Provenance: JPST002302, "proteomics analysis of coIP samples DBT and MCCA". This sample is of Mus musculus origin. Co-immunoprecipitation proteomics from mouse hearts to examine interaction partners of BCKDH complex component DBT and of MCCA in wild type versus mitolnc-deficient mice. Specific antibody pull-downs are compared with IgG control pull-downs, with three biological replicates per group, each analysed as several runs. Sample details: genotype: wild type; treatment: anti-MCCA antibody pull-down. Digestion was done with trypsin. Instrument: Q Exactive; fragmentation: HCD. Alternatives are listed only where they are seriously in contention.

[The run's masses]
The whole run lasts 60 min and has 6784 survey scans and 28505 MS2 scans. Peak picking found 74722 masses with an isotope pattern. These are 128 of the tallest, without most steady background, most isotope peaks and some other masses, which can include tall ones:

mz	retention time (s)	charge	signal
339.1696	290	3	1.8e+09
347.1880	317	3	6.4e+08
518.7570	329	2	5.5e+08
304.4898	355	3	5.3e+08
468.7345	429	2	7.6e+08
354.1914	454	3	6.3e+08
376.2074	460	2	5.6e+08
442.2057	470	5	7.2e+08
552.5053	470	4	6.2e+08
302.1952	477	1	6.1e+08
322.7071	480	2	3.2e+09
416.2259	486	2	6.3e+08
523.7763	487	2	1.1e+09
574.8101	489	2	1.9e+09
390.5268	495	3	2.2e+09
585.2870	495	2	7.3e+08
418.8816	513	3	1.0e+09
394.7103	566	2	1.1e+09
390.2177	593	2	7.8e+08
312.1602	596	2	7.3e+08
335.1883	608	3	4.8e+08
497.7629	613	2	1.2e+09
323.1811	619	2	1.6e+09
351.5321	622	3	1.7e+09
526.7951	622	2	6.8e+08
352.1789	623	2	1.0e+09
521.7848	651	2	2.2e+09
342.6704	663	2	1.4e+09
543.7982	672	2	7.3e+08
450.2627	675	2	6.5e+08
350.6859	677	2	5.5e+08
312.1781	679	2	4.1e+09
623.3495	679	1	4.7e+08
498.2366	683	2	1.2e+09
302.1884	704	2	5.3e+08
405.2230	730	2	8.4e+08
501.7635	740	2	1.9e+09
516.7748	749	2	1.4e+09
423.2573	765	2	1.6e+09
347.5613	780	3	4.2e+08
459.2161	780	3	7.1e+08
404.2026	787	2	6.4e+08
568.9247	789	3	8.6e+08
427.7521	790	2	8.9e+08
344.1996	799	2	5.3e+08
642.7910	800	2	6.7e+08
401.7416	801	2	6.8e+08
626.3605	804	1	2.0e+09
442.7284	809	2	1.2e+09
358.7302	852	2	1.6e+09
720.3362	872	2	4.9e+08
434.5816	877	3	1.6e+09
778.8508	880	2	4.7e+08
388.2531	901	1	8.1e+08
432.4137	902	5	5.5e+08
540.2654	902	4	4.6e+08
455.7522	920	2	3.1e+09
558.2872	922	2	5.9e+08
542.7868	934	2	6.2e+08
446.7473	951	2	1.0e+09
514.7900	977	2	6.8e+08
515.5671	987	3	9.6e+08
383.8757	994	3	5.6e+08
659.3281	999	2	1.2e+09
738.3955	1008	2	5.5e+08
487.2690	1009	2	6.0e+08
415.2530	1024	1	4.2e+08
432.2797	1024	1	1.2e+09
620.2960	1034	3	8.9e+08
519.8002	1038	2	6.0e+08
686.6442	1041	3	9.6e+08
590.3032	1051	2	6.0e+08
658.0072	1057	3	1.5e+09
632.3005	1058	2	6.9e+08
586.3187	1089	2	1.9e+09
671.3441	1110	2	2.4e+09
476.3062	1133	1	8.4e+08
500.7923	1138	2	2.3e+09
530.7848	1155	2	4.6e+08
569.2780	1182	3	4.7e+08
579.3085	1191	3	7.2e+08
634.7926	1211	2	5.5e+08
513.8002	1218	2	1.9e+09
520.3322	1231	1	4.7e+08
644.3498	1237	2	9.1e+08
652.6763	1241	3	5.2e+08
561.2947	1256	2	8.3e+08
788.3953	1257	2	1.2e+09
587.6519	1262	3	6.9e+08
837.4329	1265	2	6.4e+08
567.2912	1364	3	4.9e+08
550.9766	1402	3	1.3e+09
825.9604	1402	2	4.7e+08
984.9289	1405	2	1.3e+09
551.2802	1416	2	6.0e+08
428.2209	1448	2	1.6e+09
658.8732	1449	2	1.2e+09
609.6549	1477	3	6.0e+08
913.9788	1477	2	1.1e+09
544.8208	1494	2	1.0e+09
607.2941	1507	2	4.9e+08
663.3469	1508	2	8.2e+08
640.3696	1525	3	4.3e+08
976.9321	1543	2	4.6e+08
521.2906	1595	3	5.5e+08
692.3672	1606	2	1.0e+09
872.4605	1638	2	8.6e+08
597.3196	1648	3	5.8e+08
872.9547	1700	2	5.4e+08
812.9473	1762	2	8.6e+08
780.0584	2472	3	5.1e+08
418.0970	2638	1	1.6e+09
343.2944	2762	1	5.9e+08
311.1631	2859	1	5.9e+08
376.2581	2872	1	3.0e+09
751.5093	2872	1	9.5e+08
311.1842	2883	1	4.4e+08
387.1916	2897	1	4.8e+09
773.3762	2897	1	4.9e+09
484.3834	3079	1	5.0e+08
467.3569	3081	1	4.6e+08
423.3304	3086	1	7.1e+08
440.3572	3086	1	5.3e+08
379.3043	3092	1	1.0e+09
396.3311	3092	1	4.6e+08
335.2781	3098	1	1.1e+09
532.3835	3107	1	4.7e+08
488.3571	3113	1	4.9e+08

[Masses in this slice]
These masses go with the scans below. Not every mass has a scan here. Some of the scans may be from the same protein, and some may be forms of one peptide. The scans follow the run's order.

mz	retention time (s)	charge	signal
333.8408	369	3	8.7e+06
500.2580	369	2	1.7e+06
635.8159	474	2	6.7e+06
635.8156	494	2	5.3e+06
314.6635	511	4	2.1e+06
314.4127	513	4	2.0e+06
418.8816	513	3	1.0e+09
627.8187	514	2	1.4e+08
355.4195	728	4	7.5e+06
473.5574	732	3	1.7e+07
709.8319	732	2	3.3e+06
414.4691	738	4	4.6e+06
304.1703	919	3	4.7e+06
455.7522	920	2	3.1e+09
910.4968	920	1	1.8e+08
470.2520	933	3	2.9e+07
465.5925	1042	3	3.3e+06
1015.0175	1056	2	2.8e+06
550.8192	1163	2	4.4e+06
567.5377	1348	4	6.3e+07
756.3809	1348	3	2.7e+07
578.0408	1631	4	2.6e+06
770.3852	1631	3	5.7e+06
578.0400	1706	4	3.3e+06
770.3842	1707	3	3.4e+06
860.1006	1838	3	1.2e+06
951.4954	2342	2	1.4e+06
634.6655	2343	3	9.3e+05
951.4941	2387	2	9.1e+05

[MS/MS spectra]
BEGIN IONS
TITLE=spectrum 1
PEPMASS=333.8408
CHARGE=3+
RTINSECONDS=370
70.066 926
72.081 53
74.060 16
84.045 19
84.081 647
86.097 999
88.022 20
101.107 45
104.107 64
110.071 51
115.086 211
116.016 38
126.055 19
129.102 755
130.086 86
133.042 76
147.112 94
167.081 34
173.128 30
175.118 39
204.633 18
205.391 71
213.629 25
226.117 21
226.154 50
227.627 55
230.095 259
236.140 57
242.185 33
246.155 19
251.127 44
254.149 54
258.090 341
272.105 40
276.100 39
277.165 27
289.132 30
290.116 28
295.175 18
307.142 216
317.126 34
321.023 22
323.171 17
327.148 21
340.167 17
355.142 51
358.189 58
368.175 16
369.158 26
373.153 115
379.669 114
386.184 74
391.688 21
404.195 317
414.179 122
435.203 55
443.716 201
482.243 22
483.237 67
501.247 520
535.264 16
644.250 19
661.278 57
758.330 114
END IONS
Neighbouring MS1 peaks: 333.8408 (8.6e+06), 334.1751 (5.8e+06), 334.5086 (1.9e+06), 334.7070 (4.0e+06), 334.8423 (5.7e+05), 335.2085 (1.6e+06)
Assigned peaks: [(147.112, "y1"), (74.060, "y1(2+)"), (307.142, "y2"), (404.195, "y3"), (501.247, "y4"), (251.127, "y4(2+)"), (661.278, "y5"), (758.330, "y6"), (379.669, "y6(2+)"), (443.716, "y7(2+)"), (242.185, "b2"), (129.102, "y1-18"), (130.086, "y1-17"), (289.132, "y2-18"), (290.116, "y2-17"), (386.184, "y3-18"), (483.237, "y4-18"), (644.250, "y5-17"), (435.203, "y7-17(2+)"), (482.243, "b4-17"), (226.154, "internal-KP"), (230.095, "internal-PC(cam)-28"), (258.090, "internal-PC(cam)"), (355.142, "internal-PC(cam)P"), (70.066, "immonium P"), (84.081, "immonium K-17"), (86.097, "immonium L/I"), (101.107, "immonium K"), (133.042, "immonium C(cam)")]
What it could be:
  IKPC(cam)PPC(cam)K (confidence 99%)
Source protein: Immunoglobulin heavy constant gamma 2A (Ighg2a, P01865) (or a close relative)

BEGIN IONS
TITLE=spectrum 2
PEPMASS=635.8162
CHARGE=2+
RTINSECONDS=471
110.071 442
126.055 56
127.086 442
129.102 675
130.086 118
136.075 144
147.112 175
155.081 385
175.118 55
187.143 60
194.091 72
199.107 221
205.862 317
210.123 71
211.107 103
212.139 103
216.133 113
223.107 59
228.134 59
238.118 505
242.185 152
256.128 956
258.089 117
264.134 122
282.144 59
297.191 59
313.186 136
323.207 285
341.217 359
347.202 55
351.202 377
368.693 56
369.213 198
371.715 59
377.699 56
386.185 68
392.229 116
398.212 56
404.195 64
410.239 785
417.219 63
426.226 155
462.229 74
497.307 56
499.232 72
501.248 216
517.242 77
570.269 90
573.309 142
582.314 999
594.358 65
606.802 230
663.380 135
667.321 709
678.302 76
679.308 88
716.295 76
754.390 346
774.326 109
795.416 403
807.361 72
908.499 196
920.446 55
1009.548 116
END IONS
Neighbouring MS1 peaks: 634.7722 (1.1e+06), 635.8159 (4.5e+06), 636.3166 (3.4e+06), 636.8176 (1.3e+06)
Assigned peaks: [(147.112, "y1"), (404.195, "y3"), (517.242, "y4"), (774.326, "y6"), (155.081, "b2"), (256.128, "b3"), (369.213, "b4"), (497.307, "b5"), (594.358, "b6"), (754.390, "b7"), (377.699, "b7(2+)"), (129.102, "y1-18"), (130.086, "y1-17"), (386.185, "y3-18"), (499.232, "y4-18"), (238.118, "b3-18"), (351.202, "b4-18"), (368.693, "b7-18(2+)"), (127.086, "a2"), (228.134, "a3"), (341.217, "a4")]
What it could be:
  GPTIKPC(cam)P(ox)PC(cam)K (confidence 70%)
Source protein: Immunoglobulin heavy constant gamma 2A (Ighg2a, P01865) (or a close relative), if the peptide is right

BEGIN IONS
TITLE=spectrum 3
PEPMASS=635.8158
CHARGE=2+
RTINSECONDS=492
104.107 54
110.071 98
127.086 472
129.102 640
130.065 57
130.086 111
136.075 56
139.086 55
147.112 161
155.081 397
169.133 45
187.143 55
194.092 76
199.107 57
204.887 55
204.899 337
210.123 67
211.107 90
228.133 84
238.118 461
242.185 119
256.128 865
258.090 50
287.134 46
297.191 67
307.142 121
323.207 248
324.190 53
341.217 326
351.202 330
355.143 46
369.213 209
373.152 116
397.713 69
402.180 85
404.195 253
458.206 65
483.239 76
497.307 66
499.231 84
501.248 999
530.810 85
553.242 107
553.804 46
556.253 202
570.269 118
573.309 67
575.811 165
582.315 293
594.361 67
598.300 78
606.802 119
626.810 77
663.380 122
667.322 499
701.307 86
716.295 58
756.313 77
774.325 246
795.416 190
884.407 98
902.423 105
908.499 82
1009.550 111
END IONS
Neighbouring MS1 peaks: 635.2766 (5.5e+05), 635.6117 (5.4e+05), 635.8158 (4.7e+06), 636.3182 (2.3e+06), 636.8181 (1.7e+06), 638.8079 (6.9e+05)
Relative to scan 1, the neutral mass is about 271.12 Da heavier. Shared peaks include that scan's y1, y2, y3 and y4.
Assigned peaks: [(147.112, "y1"), (307.142, "y2"), (404.195, "y3"), (501.248, "y4"), (774.325, "y6"), (902.423, "y7"), (155.081, "b2"), (256.128, "b3"), (369.213, "b4"), (497.307, "b5"), (129.102, "y1-18"), (130.086, "y1-17"), (483.239, "y4-18"), (598.300, "y10-18(2+)"), (238.118, "b3-18"), (351.202, "b4-18"), (127.086, "a2"), (228.133, "a3"), (341.217, "a4"), (626.810, "prec-18(2+)"), (199.107, "internal-PT"), (242.185, "internal-IK"), (258.090, "internal-C(cam)P"), (355.143, "internal-C(cam)PP"), (402.180, "internal-KP(ox)C(cam)"), (499.231, "internal-KP(ox)C(cam)P")]
What it could be:
  GPTIKP(ox)C(cam)PPC(cam)K (confidence 75%)
Source protein: Immunoglobulin heavy constant gamma 2A (Ighg2a, P01865) (or a close relative), if the peptide is right

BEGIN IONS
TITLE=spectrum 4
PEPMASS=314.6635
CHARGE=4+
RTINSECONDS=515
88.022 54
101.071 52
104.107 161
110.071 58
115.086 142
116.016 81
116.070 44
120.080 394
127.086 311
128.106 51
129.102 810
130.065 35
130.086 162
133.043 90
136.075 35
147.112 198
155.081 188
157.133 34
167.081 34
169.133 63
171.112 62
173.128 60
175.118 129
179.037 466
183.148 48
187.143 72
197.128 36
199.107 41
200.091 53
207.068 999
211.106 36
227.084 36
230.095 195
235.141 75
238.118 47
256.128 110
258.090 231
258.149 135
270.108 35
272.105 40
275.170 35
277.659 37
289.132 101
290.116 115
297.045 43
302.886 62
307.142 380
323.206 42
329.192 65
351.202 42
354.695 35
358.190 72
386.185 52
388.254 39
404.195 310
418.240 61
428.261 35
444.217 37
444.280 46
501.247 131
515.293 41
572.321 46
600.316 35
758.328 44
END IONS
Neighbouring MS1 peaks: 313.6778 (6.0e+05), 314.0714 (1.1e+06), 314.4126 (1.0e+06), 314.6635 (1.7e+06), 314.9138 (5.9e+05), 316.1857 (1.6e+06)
Assigned peaks: [(147.112, "y1"), (307.142, "y2"), (404.195, "y3"), (501.247, "y4"), (758.328, "y6"), (155.081, "b2"), (256.128, "b3"), (129.102, "y1-18"), (130.086, "y1-17"), (289.132, "y2-18"), (290.116, "y2-17"), (386.185, "y3-18"), (238.118, "b3-18"), (351.202, "b4-18"), (127.086, "a2"), (133.043, "immonium C(cam)")]
What it could be:
  GPTIKPC(cam)PPC(cam)K as its M+1 isotope (confidence 99%)
Source protein: Immunoglobulin heavy constant gamma 2A (Ighg2a, P01865) (or a close relative)

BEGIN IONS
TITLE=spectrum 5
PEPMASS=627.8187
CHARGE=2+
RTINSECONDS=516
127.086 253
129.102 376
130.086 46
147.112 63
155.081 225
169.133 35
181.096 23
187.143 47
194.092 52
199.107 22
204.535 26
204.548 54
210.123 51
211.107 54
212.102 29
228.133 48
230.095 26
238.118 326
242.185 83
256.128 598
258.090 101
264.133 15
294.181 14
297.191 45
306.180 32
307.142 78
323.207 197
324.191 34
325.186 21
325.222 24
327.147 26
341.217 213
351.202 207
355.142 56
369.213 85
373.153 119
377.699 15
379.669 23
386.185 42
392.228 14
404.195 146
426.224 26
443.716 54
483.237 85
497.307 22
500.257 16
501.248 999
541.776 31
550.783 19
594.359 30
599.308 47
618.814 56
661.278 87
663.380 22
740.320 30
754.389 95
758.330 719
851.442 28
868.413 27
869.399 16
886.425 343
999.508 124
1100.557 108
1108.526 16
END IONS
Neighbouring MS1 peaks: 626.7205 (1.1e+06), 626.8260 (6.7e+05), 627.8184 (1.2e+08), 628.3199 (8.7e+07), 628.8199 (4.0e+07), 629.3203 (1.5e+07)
Compared with scan 1, the neutral mass is about 255.12 Da heavier. Recurring here: that scan's y1, y2, y3, y4, y5, y6, y6(2+) and y7(2+). Shifted by that mass: scan 1's b2 to 497.307 (b5 here).
Assigned peaks: [(147.112, "y1"), (307.142, "y2"), (404.195, "y3"), (501.248, "y4"), (661.278, "y5"), (758.330, "y6"), (379.669, "y6(2+)"), (886.425, "y7"), (443.716, "y7(2+)"), (999.508, "y8"), (500.257, "y8(2+)"), (1100.557, "y9"), (550.783, "y9(2+)"), (599.308, "y10(2+)"), (155.081, "b2"), (256.128, "b3"), (369.213, "b4"), (497.307, "b5"), (594.359, "b6"), (754.389, "b7"), (377.699, "b7(2+)"), (851.442, "b8"), (426.224, "b8(2+)"), (1108.526, "b10"), (129.102, "y1-18"), (130.086, "y1-17"), (386.185, "y3-18"), (483.237, "y4-18"), (869.399, "y7-17"), (541.776, "y9-18(2+)"), (238.118, "b3-18"), (351.202, "b4-18"), (127.086, "a2"), (228.133, "a3"), (341.217, "a4"), (618.814, "prec-18(2+)"), (181.096, "internal-PT-18"), (199.107, "internal-PT"), (230.095, "internal-PC(cam)-28"), (242.185, "internal-IK"), (258.090, "internal-PC(cam)"), (355.142, "internal-PC(cam)P")]
What it could be:
  GPTIKPC(cam)PPC(cam)K (confidence 99%)
Source protein: Immunoglobulin heavy constant gamma 2A (Ighg2a, P01865) (or a close relative)

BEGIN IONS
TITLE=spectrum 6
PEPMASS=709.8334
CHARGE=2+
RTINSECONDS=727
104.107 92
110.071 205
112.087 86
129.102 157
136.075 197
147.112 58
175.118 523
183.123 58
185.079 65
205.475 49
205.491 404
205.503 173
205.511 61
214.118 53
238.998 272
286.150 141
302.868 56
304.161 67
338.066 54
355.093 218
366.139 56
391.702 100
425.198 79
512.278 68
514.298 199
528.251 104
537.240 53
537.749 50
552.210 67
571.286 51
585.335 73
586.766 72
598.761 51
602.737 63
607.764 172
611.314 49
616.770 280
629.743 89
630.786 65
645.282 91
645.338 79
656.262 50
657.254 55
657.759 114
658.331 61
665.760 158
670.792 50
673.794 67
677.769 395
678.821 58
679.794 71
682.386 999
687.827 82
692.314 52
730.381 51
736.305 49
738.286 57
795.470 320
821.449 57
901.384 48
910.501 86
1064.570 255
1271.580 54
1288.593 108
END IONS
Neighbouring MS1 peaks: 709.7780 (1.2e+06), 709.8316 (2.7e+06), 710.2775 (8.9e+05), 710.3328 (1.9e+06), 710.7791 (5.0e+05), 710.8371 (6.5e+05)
Assigned peaks: [(175.118, "y1"), (304.161, "y2"), (514.298, "y4"), (585.335, "y5"), (682.386, "y6"), (795.470, "y7"), (214.118, "b2"), (286.150, "y2-18"), (112.087, "immonium R-17")]
What it could be:
  VNNKDLPAPIER with an iron(III) ion in place of three protons (+52.911 Da); the site is not settled (confidence 90%)
Source protein: Immunoglobulin heavy constant gamma 2A (Ighg2a, P01865) (or a close relative)

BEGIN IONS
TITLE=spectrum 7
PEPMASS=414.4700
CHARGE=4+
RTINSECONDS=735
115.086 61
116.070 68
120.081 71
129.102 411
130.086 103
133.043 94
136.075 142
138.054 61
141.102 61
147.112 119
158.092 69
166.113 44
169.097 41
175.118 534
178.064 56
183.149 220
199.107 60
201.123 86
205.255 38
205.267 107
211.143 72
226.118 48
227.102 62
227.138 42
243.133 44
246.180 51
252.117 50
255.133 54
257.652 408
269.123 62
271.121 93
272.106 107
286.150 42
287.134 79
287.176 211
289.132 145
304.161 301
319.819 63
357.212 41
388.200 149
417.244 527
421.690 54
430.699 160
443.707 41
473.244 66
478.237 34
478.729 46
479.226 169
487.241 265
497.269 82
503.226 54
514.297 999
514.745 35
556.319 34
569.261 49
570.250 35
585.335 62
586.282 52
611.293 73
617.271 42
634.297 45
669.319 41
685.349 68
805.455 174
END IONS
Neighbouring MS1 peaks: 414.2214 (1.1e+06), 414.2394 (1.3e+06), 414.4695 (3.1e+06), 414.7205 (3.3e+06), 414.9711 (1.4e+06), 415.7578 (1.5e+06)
Against scan 6, the neutral mass is about 236.20 Da heavier. Shared peaks include that scan's y1, y2, y4 and y5.
Assigned peaks: [(175.118, "y1"), (304.161, "y2"), (417.244, "y3"), (514.297, "y4"), (257.652, "y4(2+)"), (585.335, "y5"), (289.132, "b2"), (388.200, "b3"), (503.226, "b4"), (252.117, "b4(2+)"), (617.271, "b5"), (430.699, "b7(2+)"), (487.241, "b8(2+)"), (158.092, "y1-17"), (286.150, "y2-18"), (287.134, "y2-17"), (497.269, "y4-17"), (271.121, "b2-18"), (272.106, "b2-17"), (421.690, "b7-18(2+)"), (478.237, "b8-18(2+)"), (478.729, "b8-17(2+)"), (611.293, "b11-17(2+)"), (133.043, "a1"), (141.102, "internal-PA-28"), (169.097, "internal-PA"), (183.149, "internal-LP-28"), (211.143, "internal-LP"), (243.133, "internal-IE"), (357.212, "internal-KDL")]
What it could be:
  C(cam)KVN(deam)NKDLPAPIER (confidence 90%)
Source protein: Immunoglobulin heavy constant gamma 2A (Ighg2a, P01865) (or a close relative)

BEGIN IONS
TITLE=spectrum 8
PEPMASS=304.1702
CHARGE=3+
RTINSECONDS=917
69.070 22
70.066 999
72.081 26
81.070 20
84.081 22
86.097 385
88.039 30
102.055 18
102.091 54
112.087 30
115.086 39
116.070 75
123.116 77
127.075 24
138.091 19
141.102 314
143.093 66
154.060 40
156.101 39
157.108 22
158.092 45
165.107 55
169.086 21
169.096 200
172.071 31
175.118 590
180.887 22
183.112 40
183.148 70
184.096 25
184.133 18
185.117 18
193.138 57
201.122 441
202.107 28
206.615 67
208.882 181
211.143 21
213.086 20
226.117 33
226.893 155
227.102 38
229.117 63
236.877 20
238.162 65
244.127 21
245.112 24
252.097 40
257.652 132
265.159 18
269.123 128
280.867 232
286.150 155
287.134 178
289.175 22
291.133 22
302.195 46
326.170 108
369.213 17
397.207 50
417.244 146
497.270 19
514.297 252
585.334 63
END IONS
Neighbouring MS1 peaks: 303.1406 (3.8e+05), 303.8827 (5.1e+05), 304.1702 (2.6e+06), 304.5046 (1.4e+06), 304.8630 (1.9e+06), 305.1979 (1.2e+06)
Against scan 6, this peptide measures about 508.16 Da lighter. The peaks in common include scan 6's y1, y4 and y5.
Assigned peaks: [(175.118, "y1"), (417.244, "y3"), (514.297, "y4"), (257.652, "y4(2+)"), (585.334, "y5"), (229.117, "b2"), (326.170, "b3"), (397.207, "b4"), (157.108, "y1-18"), (158.092, "y1-17"), (286.150, "y2-18"), (287.134, "y2-17"), (497.270, "y4-17"), (88.039, "a1"), (201.122, "a2"), (369.213, "a4"), (141.102, "internal-PA-28"), (169.096, "internal-PA"), (183.148, "internal-LP-28"), (211.143, "internal-LP"), (70.066, "immonium P"), (86.097, "immonium L/I"), (102.055, "immonium E"), (112.087, "immonium R-17")]
What it could be:
  DLPAPIER (confidence 98%)
Source protein: Immunoglobulin heavy constant gamma 2A (Ighg2a, P01865) (or a close relative)

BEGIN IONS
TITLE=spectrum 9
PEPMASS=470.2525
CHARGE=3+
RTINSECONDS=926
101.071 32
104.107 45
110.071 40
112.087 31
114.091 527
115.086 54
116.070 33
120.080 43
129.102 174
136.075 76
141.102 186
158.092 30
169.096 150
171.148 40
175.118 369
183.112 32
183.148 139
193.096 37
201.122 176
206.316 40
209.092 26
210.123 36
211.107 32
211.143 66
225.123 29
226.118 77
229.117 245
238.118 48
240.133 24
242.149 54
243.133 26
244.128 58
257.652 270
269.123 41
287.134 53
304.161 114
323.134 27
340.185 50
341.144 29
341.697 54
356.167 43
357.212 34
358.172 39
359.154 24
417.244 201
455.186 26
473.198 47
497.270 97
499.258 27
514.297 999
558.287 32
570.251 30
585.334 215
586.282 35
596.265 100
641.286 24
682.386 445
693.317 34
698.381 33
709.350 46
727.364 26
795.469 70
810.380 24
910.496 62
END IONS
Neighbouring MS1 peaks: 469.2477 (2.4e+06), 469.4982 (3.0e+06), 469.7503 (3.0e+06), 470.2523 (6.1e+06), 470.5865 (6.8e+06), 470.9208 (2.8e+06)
Compared with scan 6, this peptide measures about 9.92 Da lighter. The peaks in common include that scan's y1, y2, y4, y5, y6 and y7.
Assigned peaks: [(175.118, "y1"), (304.161, "y2"), (417.244, "y3"), (514.297, "y4"), (257.652, "y4(2+)"), (585.334, "y5"), (682.386, "y6"), (341.697, "y6(2+)"), (795.469, "y7"), (910.496, "y8"), (499.258, "b4"), (727.364, "b6"), (158.092, "y1-17"), (287.134, "y2-17"), (497.270, "y4-17"), (115.086, "a1"), (141.102, "internal-PA-28"), (169.096, "internal-PA"), (183.148, "internal-LP-28"), (201.122, "internal-DL-28"), (211.143, "internal-LP"), (225.123, "internal-IE-18"), (229.117, "internal-DL"), (243.133, "internal-IE"), (244.128, "internal-KD"), (340.185, "internal-PIE"), (357.212, "internal-KDL"), (358.172, "internal-NKD"), (112.087, "immonium R-17")]
What it could be:
  (carb)-VNNKDLPAPIER (confidence 65%)
  VNNK(carb)DLPAPIER (confidence 20%)
Source protein: Immunoglobulin heavy constant gamma 2A (Ighg2a, P01865) (or a close relative)

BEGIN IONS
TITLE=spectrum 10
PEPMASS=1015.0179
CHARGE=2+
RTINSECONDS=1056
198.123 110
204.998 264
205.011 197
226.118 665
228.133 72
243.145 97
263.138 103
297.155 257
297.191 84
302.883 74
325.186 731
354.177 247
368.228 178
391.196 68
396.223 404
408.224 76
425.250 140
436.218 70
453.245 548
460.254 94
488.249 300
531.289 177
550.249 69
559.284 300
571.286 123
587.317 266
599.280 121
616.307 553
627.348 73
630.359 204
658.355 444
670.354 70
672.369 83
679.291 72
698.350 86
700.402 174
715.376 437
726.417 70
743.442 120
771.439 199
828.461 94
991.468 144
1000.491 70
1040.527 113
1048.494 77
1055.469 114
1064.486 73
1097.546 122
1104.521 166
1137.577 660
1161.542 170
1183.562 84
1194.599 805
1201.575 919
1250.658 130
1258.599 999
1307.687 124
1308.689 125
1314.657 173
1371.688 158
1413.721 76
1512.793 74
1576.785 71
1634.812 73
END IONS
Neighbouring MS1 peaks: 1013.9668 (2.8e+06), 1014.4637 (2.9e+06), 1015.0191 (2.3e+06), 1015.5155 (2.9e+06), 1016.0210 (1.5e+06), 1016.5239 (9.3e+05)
Assigned peaks: no ion series assigned
What it could be: none found

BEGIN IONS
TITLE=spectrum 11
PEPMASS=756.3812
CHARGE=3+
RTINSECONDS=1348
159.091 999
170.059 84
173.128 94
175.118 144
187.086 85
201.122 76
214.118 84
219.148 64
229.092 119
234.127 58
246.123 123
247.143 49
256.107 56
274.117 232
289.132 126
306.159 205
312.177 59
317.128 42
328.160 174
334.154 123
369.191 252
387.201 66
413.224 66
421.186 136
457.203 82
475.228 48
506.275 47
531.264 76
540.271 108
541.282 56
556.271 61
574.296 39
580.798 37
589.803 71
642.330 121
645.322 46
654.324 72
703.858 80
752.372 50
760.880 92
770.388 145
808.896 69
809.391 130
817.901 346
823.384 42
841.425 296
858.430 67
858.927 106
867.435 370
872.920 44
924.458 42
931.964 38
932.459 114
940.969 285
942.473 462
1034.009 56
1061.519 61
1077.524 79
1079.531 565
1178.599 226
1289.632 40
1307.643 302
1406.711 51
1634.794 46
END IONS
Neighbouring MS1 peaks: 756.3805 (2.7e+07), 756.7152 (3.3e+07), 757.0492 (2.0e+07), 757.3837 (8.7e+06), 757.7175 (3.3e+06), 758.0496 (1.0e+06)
Assigned peaks: [(175.118, "y1"), (312.177, "y2"), (413.224, "y3"), (541.282, "y4"), (642.330, "y5"), (770.388, "y6"), (841.425, "y7"), (942.473, "y8"), (1079.531, "y9"), (540.271, "y9(2+)"), (1178.599, "y10"), (589.803, "y10(2+)"), (1307.643, "y11"), (654.324, "y11(2+)"), (1406.711, "y12"), (703.858, "y12(2+)"), (760.880, "y13(2+)"), (1634.794, "y14"), (817.901, "y14(2+)"), (867.435, "y15(2+)"), (940.969, "y16(2+)"), (1034.009, "y17(2+)"), (1077.524, "y18(2+)"), (201.122, "b2"), (387.201, "b3"), (752.372, "y6-18"), (924.458, "y8-18"), (1061.519, "y9-18"), (531.264, "y9-18(2+)"), (580.798, "y10-18(2+)"), (1289.632, "y11-18"), (645.322, "y11-18(2+)"), (808.896, "y14-18(2+)"), (809.391, "y14-17(2+)"), (858.430, "y15-18(2+)"), (858.927, "y15-17(2+)"), (931.964, "y16-18(2+)"), (932.459, "y16-17(2+)"), (369.191, "b3-18"), (173.128, "a2"), (214.118, "internal-VN"), (219.148, "internal-FV-28"), (229.092, "internal-NN"), (246.123, "internal-SW-28"), (247.143, "internal-FV"), (256.107, "internal-SW-18"), (274.117, "internal-SW"), (306.159, "internal-WF-28"), (328.160, "internal-VNN"), (334.154, "internal-WF"), (421.186, "internal-SWF"), (457.203, "internal-NNVE"), (475.228, "internal-FVNN"), (159.091, "immonium W")]
What it could be:
  ISWFVNNVEVHTAQTQTHR (confidence 99%)
Source protein: Immunoglobulin heavy constant gamma 2A (Ighg2a, P01865) (or a close relative)

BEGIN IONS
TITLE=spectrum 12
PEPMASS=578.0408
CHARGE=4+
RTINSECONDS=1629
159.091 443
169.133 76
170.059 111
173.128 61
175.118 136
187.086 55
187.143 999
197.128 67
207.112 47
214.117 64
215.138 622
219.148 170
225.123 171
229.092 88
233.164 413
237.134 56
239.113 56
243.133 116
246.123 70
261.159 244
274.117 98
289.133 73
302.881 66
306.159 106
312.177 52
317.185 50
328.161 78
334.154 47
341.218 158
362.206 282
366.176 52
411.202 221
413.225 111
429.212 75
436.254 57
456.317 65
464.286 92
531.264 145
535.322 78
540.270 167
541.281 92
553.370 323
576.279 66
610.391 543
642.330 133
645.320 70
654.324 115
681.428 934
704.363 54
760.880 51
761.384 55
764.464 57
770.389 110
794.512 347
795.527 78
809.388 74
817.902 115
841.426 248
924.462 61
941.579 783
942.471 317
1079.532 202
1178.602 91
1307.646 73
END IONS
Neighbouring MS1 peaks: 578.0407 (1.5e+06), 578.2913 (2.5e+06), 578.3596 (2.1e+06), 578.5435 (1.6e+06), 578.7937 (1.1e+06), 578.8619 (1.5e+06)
Against scan 11, the neutral mass is about 42.01 Da heavier. Recurring here: that scan's y8, y9, y9(2+), y10, y11, y11(2+), y13(2+) and y14(2+). Moved by the same mass: that scan's b2 to 243.133, b3 to 429.212.
Assigned peaks: [(175.118, "y1"), (312.177, "y2"), (413.225, "y3"), (541.281, "y4"), (642.330, "y5"), (770.389, "y6"), (841.426, "y7"), (942.471, "y8"), (1079.532, "y9"), (540.270, "y9(2+)"), (1178.602, "y10"), (1307.646, "y11"), (654.324, "y11(2+)"), (760.880, "y13(2+)"), (817.902, "y14(2+)"), (243.133, "b2"), (429.212, "b3"), (576.279, "b4"), (924.462, "y8-18"), (531.264, "y9-18(2+)"), (645.320, "y11-18(2+)"), (809.388, "y14-17(2+)"), (225.123, "b2-18"), (411.202, "b3-18"), (215.138, "a2"), (328.161, "internal-VNN"), (366.176, "internal-EVH"), (159.091, "immonium W"), (761.384, "y13(2+) 13C")]
What it could be:
  (ac)-ISWFVNNVEVHTAQTQTHR (confidence 85%)
Source protein: Immunoglobulin heavy constant gamma 2A (Ighg2a, P01865) (or a close relative)

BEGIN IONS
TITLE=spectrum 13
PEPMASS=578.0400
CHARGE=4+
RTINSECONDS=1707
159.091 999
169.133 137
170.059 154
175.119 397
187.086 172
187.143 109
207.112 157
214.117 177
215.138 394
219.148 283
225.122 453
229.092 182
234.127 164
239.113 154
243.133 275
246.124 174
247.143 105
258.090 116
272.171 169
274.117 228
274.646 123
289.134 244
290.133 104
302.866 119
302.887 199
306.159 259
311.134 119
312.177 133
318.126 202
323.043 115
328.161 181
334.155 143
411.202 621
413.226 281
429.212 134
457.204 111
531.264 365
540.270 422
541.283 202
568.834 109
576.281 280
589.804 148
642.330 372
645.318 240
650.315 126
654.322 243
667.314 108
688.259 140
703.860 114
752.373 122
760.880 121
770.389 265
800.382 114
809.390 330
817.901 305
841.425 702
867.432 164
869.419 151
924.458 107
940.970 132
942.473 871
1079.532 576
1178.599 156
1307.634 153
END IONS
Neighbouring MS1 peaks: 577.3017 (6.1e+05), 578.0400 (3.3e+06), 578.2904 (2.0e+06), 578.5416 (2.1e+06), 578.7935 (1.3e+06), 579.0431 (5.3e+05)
The same precursor as scan 12. The peaks in common include scan 12's y8, y9, y9(2+), y10, y11, y11(2+), y13(2+) and y14(2+).
Assigned peaks: [(175.119, "y1"), (312.177, "y2"), (413.226, "y3"), (541.283, "y4"), (642.330, "y5"), (770.389, "y6"), (841.425, "y7"), (942.473, "y8"), (1079.532, "y9"), (540.270, "y9(2+)"), (1178.599, "y10"), (589.804, "y10(2+)"), (1307.634, "y11"), (654.322, "y11(2+)"), (703.860, "y12(2+)"), (760.880, "y13(2+)"), (817.901, "y14(2+)"), (867.432, "y15(2+)"), (940.970, "y16(2+)"), (243.133, "b2"), (429.212, "b3"), (576.281, "b4"), (752.373, "y6-18"), (924.458, "y8-18"), (531.264, "y9-18(2+)"), (645.318, "y11-18(2+)"), (809.390, "y14-17(2+)"), (225.122, "b2-18"), (411.202, "b3-18"), (215.138, "a2"), (214.117, "internal-VN"), (219.148, "internal-FV-28"), (229.092, "internal-NN"), (239.113, "internal-HT"), (246.124, "internal-SW-28"), (247.143, "internal-FV"), (274.117, "internal-SW"), (306.159, "internal-WF-28"), (328.161, "internal-VNN"), (334.155, "internal-WF"), (457.204, "internal-NNVE"), (159.091, "immonium W")]
What it could be:
  (ac)-ISWFVNNVEVHTAQTQTHR (confidence 85%)
Source protein: Immunoglobulin heavy constant gamma 2A (Ighg2a, P01865) (or a close relative)

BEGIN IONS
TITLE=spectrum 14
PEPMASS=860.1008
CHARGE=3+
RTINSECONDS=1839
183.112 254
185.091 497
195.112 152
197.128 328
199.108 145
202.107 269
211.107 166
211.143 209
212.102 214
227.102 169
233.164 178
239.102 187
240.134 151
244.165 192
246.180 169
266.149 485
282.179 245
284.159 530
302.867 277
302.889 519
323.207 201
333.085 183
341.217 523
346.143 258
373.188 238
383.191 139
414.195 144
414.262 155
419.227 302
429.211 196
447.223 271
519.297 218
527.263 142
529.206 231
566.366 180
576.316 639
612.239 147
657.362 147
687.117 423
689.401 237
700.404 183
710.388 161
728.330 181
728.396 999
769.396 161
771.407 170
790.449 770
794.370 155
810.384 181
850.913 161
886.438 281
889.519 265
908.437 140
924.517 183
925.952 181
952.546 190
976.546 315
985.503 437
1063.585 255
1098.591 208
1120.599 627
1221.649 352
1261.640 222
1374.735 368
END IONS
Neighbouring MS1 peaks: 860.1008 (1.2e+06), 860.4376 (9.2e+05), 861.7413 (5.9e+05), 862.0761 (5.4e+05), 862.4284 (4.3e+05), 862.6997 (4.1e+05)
Assigned peaks: [(246.180, "y2"), (519.297, "y4"), (576.316, "y5"), (689.401, "y6"), (790.449, "y7"), (889.519, "y8"), (976.546, "y9"), (1063.585, "y10"), (1120.599, "y11"), (1221.649, "y12"), (925.952, "y18(2+)"), (185.091, "b2"), (284.159, "b3"), (447.223, "b4"), (657.362, "b6"), (728.396, "b7"), (924.517, "b9"), (266.149, "b3-18"), (429.211, "b4-18"), (710.388, "b7-18"), (419.227, "a4"), (700.404, "a7"), (197.128, "internal-PV"), (211.143, "internal-PL"), (282.179, "internal-PLA"), (333.085, "internal-C(cam)GD"), (373.188, "internal-C(cam)LV"), (529.206, "internal-PVC(cam)GD")]
What it could be:
  PSVYPLAPVC(cam)GDTTGSSVTLGC(cam)LVK (confidence 99%)
Source protein: Immunoglobulin heavy constant gamma 2A (Ighg2a, P01865) (or a close relative)

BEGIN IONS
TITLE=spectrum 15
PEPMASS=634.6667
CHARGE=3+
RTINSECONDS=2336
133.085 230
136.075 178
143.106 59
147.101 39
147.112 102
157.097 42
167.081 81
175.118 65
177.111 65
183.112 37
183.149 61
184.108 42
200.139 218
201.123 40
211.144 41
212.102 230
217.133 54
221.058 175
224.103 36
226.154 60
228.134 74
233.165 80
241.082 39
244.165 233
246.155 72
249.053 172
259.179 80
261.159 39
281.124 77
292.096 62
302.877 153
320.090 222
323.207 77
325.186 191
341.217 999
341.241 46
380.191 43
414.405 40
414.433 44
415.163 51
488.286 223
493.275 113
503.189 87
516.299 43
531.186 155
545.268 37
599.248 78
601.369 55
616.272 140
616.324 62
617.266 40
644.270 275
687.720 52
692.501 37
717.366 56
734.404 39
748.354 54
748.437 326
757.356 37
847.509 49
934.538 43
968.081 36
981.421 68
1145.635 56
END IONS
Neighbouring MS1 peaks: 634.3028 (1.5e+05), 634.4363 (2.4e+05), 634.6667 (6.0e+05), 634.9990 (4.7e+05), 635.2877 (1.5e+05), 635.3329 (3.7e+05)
Assigned peaks: [(147.112, "y1"), (244.165, "y2"), (341.217, "y3"), (488.286, "y4"), (601.369, "y5"), (748.437, "y6"), (847.509, "y7"), (934.538, "y8"), (516.299, "y9(2+)"), (1145.635, "y11"), (249.053, "b2"), (320.090, "b3"), (531.186, "b5"), (644.270, "b6"), (757.356, "b7"), (226.154, "y2-18"), (323.207, "y3-18"), (221.058, "a2"), (292.096, "a3"), (503.189, "a5"), (616.272, "a6"), (184.108, "internal-PN-28"), (200.139, "internal-NL-28"), (212.102, "internal-PN"), (228.134, "internal-NL"), (233.165, "internal-FI-28"), (261.159, "internal-FI"), (325.186, "internal-PNL"), (380.191, "internal-PAPN"), (493.275, "internal-PAPNL")]
What it could be:
  C(triox)PAPNLLGGPSVFIFPPK (confidence 85%)
Source protein: Immunoglobulin heavy constant gamma 2A (Ighg2a, P01865) (or a close relative)

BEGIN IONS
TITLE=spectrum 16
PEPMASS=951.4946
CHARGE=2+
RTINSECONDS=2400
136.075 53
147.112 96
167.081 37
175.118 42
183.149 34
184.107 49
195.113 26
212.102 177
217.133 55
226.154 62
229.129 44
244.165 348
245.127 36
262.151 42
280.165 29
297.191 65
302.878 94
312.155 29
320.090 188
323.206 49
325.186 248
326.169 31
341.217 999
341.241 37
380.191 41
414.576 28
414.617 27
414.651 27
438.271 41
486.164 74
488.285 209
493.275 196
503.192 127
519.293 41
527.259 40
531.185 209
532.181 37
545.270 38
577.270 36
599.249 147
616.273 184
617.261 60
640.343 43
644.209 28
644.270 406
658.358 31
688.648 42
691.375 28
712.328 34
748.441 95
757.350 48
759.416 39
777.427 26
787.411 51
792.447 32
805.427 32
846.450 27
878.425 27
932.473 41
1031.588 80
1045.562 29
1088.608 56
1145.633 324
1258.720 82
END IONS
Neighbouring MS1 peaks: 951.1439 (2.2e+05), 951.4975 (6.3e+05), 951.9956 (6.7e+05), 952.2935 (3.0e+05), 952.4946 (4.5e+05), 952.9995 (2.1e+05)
The same neutral mass as scan 15, in a different charge state. Recurring here: scan 15's b6, b7, y1, y2, y3, y4, y6 and y11.
Assigned peaks: [(147.112, "y1"), (244.165, "y2"), (341.217, "y3"), (488.285, "y4"), (748.441, "y6"), (1031.588, "y9"), (1088.608, "y10"), (1145.633, "y11"), (1258.720, "y12"), (320.090, "b3"), (531.185, "b5"), (644.270, "b6"), (757.350, "b7"), (226.154, "y2-18"), (323.206, "y3-18"), (503.192, "a5"), (616.273, "a6"), (184.107, "internal-PN-28"), (195.113, "internal-PP"), (212.102, "internal-PN"), (217.133, "internal-FP-28"), (245.127, "internal-FP"), (325.186, "internal-PNL"), (380.191, "internal-PAPN"), (438.271, "internal-PNLL"), (493.275, "internal-PAPNL"), (691.375, "internal-PSVFIF")]
What it could be:
  C(triox)PAPNLLGGPSVFIFPPK (confidence 85%)
Source protein: Immunoglobulin heavy constant gamma 2A (Ighg2a, P01865) (or a close relative)

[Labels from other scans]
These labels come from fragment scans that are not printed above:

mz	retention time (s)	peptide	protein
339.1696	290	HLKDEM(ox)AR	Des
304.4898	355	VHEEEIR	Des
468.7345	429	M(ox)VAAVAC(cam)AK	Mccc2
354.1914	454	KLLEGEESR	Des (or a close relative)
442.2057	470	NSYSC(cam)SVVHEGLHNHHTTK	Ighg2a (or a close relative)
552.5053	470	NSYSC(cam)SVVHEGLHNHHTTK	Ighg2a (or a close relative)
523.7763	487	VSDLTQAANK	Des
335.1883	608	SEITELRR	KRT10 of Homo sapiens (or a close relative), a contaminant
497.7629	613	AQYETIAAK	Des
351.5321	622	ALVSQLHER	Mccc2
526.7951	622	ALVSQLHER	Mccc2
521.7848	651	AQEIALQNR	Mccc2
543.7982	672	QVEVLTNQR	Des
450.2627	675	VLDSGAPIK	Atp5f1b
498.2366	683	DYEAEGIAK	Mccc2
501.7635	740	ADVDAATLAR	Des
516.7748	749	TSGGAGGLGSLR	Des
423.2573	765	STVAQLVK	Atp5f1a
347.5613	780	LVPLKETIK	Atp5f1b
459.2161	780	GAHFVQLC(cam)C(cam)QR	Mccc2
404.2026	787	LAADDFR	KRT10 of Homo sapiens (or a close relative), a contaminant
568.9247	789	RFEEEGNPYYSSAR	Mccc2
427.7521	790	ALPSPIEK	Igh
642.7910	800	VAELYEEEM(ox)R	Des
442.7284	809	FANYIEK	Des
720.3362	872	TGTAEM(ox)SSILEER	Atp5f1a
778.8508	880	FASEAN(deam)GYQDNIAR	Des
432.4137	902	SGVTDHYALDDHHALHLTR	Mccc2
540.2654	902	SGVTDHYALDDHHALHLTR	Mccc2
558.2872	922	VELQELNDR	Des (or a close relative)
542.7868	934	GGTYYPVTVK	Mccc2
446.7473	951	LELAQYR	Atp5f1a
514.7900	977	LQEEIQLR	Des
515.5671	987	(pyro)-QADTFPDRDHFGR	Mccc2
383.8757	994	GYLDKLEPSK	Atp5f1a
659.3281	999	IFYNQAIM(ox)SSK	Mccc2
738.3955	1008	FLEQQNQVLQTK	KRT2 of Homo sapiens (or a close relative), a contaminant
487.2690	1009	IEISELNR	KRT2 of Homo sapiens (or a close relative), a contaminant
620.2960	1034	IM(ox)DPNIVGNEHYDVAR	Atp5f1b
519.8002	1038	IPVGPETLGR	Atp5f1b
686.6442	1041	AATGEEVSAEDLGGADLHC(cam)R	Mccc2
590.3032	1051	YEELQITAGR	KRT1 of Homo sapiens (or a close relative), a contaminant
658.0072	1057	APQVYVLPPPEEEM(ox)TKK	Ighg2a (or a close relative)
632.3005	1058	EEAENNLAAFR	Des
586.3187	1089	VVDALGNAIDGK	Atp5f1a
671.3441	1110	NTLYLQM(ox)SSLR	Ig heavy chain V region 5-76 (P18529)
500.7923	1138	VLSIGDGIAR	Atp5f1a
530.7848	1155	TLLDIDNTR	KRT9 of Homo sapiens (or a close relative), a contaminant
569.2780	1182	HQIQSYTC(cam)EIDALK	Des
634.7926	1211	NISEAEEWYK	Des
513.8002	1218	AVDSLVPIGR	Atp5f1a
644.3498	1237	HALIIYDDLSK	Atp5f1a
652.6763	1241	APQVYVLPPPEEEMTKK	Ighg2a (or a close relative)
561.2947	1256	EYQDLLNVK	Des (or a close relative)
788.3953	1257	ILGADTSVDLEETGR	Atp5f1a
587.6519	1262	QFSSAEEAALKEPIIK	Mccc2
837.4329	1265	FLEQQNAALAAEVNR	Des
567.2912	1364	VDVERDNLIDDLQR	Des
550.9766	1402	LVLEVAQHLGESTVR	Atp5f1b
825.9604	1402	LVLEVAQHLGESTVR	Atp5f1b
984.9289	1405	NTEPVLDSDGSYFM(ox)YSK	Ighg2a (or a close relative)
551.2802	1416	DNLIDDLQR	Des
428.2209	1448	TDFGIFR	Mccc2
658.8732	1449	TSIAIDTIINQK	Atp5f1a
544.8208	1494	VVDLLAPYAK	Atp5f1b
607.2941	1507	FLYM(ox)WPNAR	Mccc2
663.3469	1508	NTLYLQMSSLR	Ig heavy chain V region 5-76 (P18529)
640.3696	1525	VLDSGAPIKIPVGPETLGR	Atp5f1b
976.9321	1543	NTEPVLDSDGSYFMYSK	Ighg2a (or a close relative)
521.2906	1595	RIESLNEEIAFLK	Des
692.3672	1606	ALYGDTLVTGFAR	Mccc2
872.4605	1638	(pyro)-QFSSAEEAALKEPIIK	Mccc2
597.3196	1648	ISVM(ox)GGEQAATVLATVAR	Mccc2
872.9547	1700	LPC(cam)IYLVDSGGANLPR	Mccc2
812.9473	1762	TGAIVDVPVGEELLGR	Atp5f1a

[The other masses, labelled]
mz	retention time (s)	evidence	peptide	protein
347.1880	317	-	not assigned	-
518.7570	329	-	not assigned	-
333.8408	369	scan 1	IKPC(cam)PPC(cam)K	Ighg2a (or a close relative)
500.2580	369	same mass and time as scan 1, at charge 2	IKPC(cam)PPC(cam)K	Ighg2a (or a close relative)
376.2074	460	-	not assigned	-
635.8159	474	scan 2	GPTIKPC(cam)P(ox)PC(cam)K (uncertain)	Ighg2a (or a close relative), if the peptide is right
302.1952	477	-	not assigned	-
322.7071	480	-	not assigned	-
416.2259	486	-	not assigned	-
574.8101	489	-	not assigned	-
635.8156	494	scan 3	GPTIKP(ox)C(cam)PPC(cam)K (uncertain)	Ighg2a (or a close relative), if the peptide is right
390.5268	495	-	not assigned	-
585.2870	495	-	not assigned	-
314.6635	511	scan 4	GPTIKPC(cam)PPC(cam)K as its M+1 isotope	Ighg2a (or a close relative)
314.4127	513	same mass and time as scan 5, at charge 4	GPTIKPC(cam)PPC(cam)K	Ighg2a (or a close relative)
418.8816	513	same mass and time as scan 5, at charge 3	GPTIKPC(cam)PPC(cam)K	Ighg2a (or a close relative)
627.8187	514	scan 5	GPTIKPC(cam)PPC(cam)K	Ighg2a (or a close relative)
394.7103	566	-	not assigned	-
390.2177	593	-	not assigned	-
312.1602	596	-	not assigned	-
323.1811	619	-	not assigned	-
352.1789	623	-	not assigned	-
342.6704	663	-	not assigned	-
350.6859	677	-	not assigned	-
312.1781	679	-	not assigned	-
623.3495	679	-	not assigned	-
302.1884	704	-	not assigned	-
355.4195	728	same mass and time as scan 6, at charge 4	VNNKDLPAPIER plus an iron(III) ion in place of three protons (+52.911 Da), site not determined	Ighg2a (or a close relative)
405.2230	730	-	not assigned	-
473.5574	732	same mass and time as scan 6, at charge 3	VNNKDLPAPIER with an iron(III) ion in place of three protons (+52.911 Da); the site is not settled	Ighg2a (or a close relative)
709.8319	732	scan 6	VNNKDLPAPIER with an iron(III) ion in place of three protons (+52.911 Da) (unlocalised)	Ighg2a (or a close relative)
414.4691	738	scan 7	C(cam)KVN(deam)NKDLPAPIER	Ighg2a (or a close relative)
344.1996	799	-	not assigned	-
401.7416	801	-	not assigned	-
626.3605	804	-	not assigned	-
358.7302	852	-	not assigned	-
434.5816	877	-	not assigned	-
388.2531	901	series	probably an ethoxylated polymer, in a series with steps of C2H4O	-
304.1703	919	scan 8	DLPAPIER	Ighg2a (or a close relative)
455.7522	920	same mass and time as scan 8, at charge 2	DLPAPIER	Ighg2a (or a close relative)
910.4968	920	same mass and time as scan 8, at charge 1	DLPAPIER	Ighg2a (or a close relative)
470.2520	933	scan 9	(carb)-VNNKDLPAPIER (site uncertain)	Ighg2a (or a close relative)
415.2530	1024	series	probably an ethoxylated polymer, in a series with steps of C2H4O	-
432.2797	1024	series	probably an ethoxylated polymer, in a series with steps of C2H4O	-
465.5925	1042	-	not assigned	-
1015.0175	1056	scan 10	not assigned	-
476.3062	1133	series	probably an ethoxylated polymer, in a series with steps of C2H4O	-
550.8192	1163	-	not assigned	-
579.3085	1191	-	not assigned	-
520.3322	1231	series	probably an ethoxylated polymer, in a series with steps of C2H4O	-
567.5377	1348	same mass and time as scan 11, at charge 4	ISWFVNNVEVHTAQTQTHR	Ighg2a (or a close relative)
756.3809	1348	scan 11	ISWFVNNVEVHTAQTQTHR	Ighg2a (or a close relative)
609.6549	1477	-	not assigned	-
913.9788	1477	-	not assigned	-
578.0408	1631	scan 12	(ac)-ISWFVNNVEVHTAQTQTHR	Ighg2a (or a close relative)
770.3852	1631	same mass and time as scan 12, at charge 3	(ac)-ISWFVNNVEVHTAQTQTHR	Ighg2a (or a close relative)
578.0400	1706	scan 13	(ac)-ISWFVNNVEVHTAQTQTHR	Ighg2a (or a close relative)
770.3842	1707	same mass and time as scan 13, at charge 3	(ac)-ISWFVNNVEVHTAQTQTHR	Ighg2a (or a close relative)
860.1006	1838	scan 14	PSVYPLAPVC(cam)GDTTGSSVTLGC(cam)LVK	Ighg2a (or a close relative)
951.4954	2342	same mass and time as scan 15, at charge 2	C(triox)PAPNLLGGPSVFIFPPK	Ighg2a (or a close relative)
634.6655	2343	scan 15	C(triox)PAPNLLGGPSVFIFPPK	Ighg2a (or a close relative)
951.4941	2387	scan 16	C(triox)PAPNLLGGPSVFIFPPK	Ighg2a (or a close relative)
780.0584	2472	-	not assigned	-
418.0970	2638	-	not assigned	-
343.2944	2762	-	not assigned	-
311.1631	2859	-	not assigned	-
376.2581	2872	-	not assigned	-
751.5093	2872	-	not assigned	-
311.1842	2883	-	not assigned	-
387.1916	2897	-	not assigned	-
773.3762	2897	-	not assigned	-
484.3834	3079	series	probably an ethoxylated polymer, in a series with steps of C2H4O	-
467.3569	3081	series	probably an ethoxylated polymer, in a series with steps of C2H4O	-
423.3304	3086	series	probably an ethoxylated polymer, in a series with steps of C2H4O	-
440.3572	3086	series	probably an ethoxylated polymer, in a series with steps of C2H4O	-
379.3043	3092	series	probably an ethoxylated polymer, in a series with steps of C2H4O	-
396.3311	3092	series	probably an ethoxylated polymer, in a series with steps of C2H4O	-
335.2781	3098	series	probably an ethoxylated polymer, in a series with steps of C2H4O	-
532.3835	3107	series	probably an ethoxylated polymer, in a series with steps of C2H4O	-
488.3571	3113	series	probably an ethoxylated polymer, in a series with steps of C2H4O	-

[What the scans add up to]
- Scans 1, 4, 5, 6, 7, 8, 9, 11, 12, 13, 14, 15 and 16: 8 peptides of Immunoglobulin heavy constant gamma 2A (Ighg2a, P01865). These scans cover residues 5-29, 100-128, 157-175 and 203-216 of its 398 residues. Each could also come from a close relative. Scans 2 and 3 may belong here too.